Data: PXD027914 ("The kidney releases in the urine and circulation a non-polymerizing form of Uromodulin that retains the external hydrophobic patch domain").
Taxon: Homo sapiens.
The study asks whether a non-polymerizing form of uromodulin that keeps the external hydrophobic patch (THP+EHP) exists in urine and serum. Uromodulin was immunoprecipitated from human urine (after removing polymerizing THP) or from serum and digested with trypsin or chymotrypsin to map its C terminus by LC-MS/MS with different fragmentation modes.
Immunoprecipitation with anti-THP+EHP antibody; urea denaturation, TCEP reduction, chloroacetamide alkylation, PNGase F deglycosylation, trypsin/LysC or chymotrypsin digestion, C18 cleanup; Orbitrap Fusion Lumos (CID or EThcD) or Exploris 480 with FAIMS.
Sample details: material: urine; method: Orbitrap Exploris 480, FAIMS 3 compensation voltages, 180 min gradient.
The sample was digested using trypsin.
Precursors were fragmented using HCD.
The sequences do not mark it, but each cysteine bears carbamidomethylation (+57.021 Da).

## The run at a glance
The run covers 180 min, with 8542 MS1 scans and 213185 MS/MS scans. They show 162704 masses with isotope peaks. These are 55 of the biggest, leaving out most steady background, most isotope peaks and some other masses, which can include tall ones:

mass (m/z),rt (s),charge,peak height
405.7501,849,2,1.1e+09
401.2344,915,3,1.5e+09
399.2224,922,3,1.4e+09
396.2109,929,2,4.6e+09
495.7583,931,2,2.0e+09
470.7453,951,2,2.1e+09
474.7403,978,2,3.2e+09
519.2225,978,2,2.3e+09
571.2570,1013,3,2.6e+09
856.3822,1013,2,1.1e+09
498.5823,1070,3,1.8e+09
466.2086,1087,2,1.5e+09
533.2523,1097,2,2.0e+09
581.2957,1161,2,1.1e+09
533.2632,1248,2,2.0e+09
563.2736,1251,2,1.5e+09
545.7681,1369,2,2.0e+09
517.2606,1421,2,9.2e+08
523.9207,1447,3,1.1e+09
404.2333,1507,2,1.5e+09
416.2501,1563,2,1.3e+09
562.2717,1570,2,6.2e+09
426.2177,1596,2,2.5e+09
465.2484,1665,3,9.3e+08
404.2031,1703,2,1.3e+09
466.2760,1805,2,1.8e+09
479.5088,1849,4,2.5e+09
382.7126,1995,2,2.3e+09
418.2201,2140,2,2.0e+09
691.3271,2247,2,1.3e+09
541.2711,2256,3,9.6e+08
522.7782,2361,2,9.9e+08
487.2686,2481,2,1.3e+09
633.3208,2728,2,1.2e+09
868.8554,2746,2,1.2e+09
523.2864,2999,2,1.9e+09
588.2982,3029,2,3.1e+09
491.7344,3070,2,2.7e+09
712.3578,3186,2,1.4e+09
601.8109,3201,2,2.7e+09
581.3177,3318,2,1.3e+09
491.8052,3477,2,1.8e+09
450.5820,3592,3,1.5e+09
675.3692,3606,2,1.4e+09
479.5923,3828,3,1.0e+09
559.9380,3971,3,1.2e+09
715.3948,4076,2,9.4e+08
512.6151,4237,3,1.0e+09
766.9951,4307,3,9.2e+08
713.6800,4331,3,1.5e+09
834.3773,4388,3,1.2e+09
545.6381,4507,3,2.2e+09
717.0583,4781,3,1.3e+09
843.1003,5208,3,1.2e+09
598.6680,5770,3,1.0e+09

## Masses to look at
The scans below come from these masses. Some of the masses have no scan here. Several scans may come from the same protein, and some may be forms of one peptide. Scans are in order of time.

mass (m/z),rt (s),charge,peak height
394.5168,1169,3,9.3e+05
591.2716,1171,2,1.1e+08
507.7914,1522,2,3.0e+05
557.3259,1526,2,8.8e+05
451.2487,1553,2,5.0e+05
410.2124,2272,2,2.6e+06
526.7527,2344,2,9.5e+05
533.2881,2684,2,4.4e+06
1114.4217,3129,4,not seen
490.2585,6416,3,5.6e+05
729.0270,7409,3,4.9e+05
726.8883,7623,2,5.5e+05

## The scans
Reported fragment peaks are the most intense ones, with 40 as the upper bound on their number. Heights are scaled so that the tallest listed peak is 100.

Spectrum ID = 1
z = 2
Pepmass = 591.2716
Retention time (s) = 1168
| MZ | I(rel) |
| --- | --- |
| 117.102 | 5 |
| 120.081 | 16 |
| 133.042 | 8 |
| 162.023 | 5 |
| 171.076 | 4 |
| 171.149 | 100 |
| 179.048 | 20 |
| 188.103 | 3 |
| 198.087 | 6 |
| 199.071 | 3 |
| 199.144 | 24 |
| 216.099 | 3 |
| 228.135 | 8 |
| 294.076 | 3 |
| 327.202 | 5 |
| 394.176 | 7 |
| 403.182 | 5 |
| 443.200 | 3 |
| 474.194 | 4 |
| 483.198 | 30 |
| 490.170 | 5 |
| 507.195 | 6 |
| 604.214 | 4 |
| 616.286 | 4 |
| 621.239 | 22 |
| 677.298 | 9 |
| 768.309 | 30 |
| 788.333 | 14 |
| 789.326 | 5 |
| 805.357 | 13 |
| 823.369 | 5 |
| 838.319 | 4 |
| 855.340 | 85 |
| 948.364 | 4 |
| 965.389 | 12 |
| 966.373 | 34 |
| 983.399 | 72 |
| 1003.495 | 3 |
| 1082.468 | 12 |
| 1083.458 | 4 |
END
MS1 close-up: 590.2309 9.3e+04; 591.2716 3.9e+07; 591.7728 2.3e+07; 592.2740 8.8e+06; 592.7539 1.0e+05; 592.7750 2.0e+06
Fragment matches:
179.048: y1
294.076: y2
507.195: y4
621.239: y5
768.309: y6
855.340: y7
983.399: y8
1082.468: y9
199.144: b2
327.202: b3
1003.495: b9
490.170: y4-NH3
604.214: y5-NH3
838.319: y7-NH3
965.389: y8-H2O
966.373: y8-NH3
483.198: y8-H2O 2+
171.149: a2
188.103: int(QS-CO)
198.087: int(QS-H2O)
216.099: int(QS)
228.135: int(VQ)
443.200: int(NRGD)
120.081: imm. F
133.042: imm. C(cam)
ID: VVQSFNRGDC
Confidence: 0.99

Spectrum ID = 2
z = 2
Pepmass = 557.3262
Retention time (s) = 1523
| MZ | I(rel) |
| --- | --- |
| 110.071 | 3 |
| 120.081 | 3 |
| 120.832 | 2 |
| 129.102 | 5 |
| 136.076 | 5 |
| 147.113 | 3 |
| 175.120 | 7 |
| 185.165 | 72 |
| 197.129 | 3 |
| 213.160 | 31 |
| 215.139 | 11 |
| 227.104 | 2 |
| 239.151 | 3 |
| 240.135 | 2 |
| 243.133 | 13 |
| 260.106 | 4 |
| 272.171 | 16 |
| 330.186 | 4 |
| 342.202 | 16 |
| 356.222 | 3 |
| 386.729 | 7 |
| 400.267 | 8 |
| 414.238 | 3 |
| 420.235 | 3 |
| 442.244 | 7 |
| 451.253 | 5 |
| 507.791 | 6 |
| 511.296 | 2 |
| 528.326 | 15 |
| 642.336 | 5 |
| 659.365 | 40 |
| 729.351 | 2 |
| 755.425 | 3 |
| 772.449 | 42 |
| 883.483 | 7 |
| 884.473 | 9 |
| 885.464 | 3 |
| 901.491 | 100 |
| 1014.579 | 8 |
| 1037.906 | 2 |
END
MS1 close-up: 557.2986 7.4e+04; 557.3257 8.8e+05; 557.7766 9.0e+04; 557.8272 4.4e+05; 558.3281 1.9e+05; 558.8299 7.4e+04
Fragment matches:
175.120: y1
272.171: y2
400.267: y3
528.326: y4
659.365: y5
330.186: y5 2+
772.449: y6
386.729: y6 2+
901.491: y7
451.253: y7 2+
1014.579: y8
507.791: y8 2+
213.160: b2
342.202: b3
511.296: y4-NH3
642.336: y5-NH3
755.425: y6-NH3
883.483: y7-H2O
884.473: y7-NH3
442.244: y7-H2O 2+
185.165: a2
215.139: int(IE-CO)
243.133: int(IE)
260.106: int(MQ)
ID: VIEIMQKPR
Confidence: 0.99
Source protein: Matrilysin (MMP7, P09237)

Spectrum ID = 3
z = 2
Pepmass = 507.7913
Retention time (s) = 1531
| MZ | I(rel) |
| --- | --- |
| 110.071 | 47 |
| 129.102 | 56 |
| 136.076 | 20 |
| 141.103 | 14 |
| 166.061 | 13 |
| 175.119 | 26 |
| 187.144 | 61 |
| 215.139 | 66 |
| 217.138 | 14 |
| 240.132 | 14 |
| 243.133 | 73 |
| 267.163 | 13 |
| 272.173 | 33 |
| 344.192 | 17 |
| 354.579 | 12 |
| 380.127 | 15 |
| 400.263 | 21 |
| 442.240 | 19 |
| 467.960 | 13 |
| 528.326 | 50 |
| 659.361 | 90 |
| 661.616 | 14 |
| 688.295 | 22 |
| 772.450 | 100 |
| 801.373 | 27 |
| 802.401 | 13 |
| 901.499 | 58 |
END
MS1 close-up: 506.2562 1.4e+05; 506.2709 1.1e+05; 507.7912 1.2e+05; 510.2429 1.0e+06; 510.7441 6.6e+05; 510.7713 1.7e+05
Compared with scan 2, this peptide measures about 99.07 Da lighter. Recurring here: scan 2's y1, y2, y3, y4, y5, y6 and y7. Shifted by that mass: scan 2's b3 to 243.133 (b2 here).
Fragment matches:
175.119: y1
272.173: y2
400.263: y3
528.326: y4
659.361: y5
772.450: y6
901.499: y7
243.133: b2
442.240: y7-H2O 2+
215.139: a2
ID: IEIMQKPR
Confidence: 0.99
Source protein: Matrilysin (MMP7, P09237)

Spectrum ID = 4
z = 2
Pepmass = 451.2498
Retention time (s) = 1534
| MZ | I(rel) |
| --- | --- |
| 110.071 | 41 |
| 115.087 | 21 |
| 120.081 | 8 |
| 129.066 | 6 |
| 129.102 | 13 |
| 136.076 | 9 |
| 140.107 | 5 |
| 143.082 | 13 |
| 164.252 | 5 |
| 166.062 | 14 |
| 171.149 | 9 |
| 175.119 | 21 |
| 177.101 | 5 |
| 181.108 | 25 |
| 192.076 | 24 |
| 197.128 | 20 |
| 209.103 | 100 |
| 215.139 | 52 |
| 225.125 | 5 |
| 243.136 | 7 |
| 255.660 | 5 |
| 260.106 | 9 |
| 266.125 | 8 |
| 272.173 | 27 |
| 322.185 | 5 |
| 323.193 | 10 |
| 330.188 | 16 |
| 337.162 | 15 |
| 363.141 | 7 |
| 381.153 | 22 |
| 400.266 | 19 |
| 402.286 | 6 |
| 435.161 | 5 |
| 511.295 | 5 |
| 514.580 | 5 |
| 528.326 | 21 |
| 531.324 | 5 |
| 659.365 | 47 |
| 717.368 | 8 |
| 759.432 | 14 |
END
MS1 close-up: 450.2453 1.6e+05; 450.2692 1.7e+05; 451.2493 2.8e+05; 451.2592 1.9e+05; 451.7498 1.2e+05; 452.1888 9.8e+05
Against scan 3, the neutral mass is about 113.08 Da lighter. Recurring here: scan 3's y1, y2, y3, y4 and y5.
Fragment matches:
175.119: y1
272.173: y2
400.266: y3
528.326: y4
659.365: y5
330.188: y5 2+
243.136: b2
511.295: y4-NH3
225.125: b2-H2O
215.139: a2
ID: EIMQKPR
Confidence: 0.99
Source protein: Matrilysin (MMP7, P09237)

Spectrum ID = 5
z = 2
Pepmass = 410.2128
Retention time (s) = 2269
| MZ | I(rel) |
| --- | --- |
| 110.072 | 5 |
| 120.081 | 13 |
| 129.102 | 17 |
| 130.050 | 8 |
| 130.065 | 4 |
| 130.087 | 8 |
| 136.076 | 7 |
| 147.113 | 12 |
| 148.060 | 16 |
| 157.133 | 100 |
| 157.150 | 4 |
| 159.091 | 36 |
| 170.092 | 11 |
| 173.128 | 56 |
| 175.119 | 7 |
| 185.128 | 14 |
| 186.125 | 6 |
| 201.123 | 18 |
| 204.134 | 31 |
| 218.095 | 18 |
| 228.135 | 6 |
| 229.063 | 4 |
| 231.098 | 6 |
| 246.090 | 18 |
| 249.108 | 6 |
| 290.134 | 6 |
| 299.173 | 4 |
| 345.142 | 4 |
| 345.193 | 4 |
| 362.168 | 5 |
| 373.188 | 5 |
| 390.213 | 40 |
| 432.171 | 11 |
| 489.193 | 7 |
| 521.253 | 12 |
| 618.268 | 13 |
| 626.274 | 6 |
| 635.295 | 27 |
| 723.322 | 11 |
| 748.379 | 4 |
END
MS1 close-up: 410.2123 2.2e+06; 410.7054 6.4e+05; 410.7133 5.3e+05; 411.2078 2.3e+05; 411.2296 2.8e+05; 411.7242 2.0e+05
Fragment matches:
147.113: y1
204.134: y2
390.213: y3
521.253: y4
635.295: y5
748.379: y6
185.128: b2
299.173: b3
129.102: y1-H2O
130.087: y1-NH3
186.125: y2-H2O
373.188: y3-NH3
618.268: y5-NH3
157.133: a2
218.095: int(NM-CO)
228.135: int(LN)
246.090: int(NM)
432.171: int(NMW)
489.193: int(NMWG)
159.091: imm. W
ID: ALNMWGK
Confidence: 0.99
Source protein: Matrilysin (MMP7, P09237)

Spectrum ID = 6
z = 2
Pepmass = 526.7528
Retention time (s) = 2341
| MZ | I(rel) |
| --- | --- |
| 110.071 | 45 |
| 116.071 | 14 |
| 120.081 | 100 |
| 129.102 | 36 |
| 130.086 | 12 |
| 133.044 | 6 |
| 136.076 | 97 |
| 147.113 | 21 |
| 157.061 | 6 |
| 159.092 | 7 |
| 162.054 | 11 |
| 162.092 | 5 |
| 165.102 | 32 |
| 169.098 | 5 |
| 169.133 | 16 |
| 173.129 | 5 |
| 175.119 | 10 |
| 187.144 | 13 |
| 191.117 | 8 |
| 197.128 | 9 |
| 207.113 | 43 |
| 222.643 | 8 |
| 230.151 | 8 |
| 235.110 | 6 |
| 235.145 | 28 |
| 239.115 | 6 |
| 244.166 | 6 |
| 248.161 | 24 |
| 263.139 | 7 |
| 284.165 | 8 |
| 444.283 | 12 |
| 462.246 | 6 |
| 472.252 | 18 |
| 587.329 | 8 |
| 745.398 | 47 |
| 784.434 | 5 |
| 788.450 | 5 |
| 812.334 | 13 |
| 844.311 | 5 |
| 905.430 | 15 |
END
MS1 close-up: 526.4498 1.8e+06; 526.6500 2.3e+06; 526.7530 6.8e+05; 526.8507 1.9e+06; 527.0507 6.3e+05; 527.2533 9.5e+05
Fragment matches:
116.071: y1
284.165: y3
587.329: y5
745.398: y7
905.430: y8
169.098: y2-H2O
462.246: int(GTFR)
120.081: imm. F
133.044: imm. C(cam)
ID: FCGTFRPAP
Confidence: 0.99
Source protein: Procollagen C-endopeptidase enhancer 1 (PCOLCE, Q15113)

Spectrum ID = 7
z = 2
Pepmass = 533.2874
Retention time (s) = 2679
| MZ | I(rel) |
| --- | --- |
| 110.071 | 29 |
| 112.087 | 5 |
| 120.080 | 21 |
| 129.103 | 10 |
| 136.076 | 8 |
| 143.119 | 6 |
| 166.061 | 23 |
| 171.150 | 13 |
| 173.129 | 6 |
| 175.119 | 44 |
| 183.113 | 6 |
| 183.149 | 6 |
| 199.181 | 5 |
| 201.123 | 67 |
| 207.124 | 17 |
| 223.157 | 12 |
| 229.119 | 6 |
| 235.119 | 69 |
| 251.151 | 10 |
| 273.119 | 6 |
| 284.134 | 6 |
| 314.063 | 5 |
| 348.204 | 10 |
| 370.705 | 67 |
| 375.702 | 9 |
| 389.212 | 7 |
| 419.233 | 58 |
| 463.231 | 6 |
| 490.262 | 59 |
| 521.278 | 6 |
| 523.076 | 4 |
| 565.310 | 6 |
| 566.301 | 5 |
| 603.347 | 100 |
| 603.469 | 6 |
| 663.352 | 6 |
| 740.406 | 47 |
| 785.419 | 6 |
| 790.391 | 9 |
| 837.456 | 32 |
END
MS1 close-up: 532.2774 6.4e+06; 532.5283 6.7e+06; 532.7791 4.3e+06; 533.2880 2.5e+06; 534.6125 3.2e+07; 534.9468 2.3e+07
Fragment matches:
175.119: y1
389.212: y3
490.262: y4
603.347: y5
740.406: y6
370.705: y6 2+
837.456: y7
419.233: y7 2+
229.119: b2
463.231: b4
273.119: y2-NH3
201.123: a2
207.124: int(PH-CO)
223.157: int(HI-CO)
235.119: int(PH)
251.151: int(HI)
348.204: int(LPH)
110.071: imm. H
112.087: imm. R-NH3
ID: DLPHITVDR
Confidence: 0.99
Source protein: Matrilysin (MMP7, P09237)

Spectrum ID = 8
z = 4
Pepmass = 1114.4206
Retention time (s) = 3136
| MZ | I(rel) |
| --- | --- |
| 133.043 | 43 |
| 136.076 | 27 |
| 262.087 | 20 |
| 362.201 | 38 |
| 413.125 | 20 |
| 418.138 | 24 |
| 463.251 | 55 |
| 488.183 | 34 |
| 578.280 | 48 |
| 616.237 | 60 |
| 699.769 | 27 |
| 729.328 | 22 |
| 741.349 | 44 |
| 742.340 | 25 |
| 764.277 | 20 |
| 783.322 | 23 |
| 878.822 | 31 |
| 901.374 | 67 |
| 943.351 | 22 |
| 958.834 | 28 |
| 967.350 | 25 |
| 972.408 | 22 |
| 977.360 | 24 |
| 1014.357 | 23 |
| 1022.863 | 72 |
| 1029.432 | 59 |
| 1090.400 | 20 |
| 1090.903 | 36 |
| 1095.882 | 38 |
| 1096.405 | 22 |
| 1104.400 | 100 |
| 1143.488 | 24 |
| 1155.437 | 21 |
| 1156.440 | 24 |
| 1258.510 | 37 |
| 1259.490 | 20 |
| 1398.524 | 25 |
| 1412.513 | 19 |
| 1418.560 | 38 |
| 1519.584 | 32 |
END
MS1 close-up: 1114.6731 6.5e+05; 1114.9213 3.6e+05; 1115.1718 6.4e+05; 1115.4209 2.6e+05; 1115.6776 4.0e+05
Fragment matches:
362.201: y3
463.251: y4
578.280: y5
741.349: y6
901.374: y7
972.408: y8
1029.432: y9
1143.488: y10
1258.510: y11
1519.584: y13
413.125: b3
783.322: b6
943.351: b7
1155.437: b9
1398.524: b12
699.769: b12 2+
764.277: b13 2+
878.822: b15 2+
958.834: b16 2+
1022.863: b17 2+
1104.400: b18 2+
1014.357: b17-NH3 2+
1095.882: b18-NH3 2+
133.043: a1
262.087: int(TC)
418.138: int(CEQ)
488.183: int(PTCE)
616.237: int(PTCEQ)
729.328: int(PTCEQL)
136.076: imm. Y
1156.440: b9 13C
ID: CDHVRDCPDGADENDCQYPTCEQLTCDNGACYN[+0.9840]TSQK
Confidence: 0.98
Source protein: Low-density lipoprotein receptor-related protein 2 (LRP2, P98164)

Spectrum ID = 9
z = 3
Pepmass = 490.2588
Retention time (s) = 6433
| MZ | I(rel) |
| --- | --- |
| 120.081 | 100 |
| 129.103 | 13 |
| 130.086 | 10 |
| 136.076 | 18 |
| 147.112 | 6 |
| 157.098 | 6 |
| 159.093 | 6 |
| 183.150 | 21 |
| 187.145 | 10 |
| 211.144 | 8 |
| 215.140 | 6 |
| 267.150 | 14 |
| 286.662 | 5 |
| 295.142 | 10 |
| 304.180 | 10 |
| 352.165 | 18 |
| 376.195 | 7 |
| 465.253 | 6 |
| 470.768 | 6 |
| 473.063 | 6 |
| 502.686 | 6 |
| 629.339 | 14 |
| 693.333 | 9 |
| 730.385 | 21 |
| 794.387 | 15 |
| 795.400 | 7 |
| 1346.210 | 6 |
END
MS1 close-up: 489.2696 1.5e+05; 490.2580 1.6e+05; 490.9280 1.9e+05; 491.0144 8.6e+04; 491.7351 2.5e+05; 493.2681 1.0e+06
Fragment matches:
376.195: y3
693.333: y6
794.387: y7
295.142: b2
352.165: b3
465.253: b4
629.339: y6-CH4SO
730.385: y7-CH4SO
267.150: a2
183.150: int(LP-CO)
187.145: int(IT-CO)
211.144: int(LP)
215.140: int(IT)
120.081: imm. F
ID: FFGLPITGM[+15.9949]LNSR
Confidence: 0.99
Source protein: Matrilysin (MMP7, P09237)

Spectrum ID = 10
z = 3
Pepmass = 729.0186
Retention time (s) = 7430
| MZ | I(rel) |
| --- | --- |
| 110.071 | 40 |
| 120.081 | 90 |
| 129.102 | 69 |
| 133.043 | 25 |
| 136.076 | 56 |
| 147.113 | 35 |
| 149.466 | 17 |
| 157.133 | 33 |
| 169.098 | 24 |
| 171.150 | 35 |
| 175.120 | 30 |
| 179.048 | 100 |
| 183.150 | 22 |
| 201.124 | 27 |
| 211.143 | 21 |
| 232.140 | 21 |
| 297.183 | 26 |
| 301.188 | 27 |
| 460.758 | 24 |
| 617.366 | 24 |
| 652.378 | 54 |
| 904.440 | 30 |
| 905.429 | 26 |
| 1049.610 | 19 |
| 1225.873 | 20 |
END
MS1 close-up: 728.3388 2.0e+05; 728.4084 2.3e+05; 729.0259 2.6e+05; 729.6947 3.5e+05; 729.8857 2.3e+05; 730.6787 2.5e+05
Fragment matches: no assignments
ID: no reliable match

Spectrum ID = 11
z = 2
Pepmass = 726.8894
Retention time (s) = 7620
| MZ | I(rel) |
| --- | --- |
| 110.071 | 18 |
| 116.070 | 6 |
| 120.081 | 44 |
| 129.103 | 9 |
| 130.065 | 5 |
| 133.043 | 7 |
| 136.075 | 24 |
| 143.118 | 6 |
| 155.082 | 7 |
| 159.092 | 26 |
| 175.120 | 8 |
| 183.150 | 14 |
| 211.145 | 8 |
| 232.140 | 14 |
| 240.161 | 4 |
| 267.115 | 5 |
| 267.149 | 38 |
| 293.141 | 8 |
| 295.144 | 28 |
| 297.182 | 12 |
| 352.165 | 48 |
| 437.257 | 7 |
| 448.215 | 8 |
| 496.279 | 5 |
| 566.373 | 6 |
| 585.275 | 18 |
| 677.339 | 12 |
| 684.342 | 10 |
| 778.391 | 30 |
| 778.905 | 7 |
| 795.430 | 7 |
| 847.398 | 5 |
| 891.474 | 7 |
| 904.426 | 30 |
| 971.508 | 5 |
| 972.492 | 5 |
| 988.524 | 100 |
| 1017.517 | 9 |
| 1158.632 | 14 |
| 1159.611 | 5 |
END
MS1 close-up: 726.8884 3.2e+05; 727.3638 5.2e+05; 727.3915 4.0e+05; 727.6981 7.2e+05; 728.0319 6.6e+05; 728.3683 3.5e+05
Relative to scan 9, this peptide measures about 15.99 Da lighter. Recurring here: scan 9's b2 and b3. Moved by the same mass: scan 9's y6 to 677.339, y7 to 778.391.
Fragment matches:
175.120: y1
677.339: y6
778.391: y7
891.474: y8
988.524: y9
1158.632: y11
295.144: b2
352.165: b3
971.508: y9-NH3
267.149: a2
183.150: int(LP-CO)
211.145: int(LP)
120.081: imm. F
ID: FFGLPITGMLNSR
Confidence: 0.99
Source protein: Matrilysin (MMP7, P09237)

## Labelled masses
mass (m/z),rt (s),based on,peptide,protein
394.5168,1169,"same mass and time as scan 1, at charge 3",VVQSFNRGDC,-
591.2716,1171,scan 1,VVQSFNRGDC,-
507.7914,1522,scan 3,IEIMQKPR,MMP7
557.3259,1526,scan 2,VIEIMQKPR,MMP7
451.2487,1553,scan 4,EIMQKPR,MMP7
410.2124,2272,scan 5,ALNMWGK,MMP7
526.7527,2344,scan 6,FCGTFRPAP,PCOLCE
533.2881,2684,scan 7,DLPHITVDR,MMP7
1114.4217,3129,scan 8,CDHVRDCPDGADENDCQYPTCEQLTCDNGACYN[+0.9840]TSQK,LRP2
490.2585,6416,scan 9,FFGLPITGM[+15.9949]LNSR,MMP7
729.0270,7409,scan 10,not assigned,-
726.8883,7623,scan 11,FFGLPITGMLNSR,MMP7

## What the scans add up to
- Scans 2, 3, 4, 5, 7, 9 and 11: 6 peptides of Matrilysin (MMP7, P09237). These scans cover residues 65-86, 119-127 and 132-138 of its 267 residues.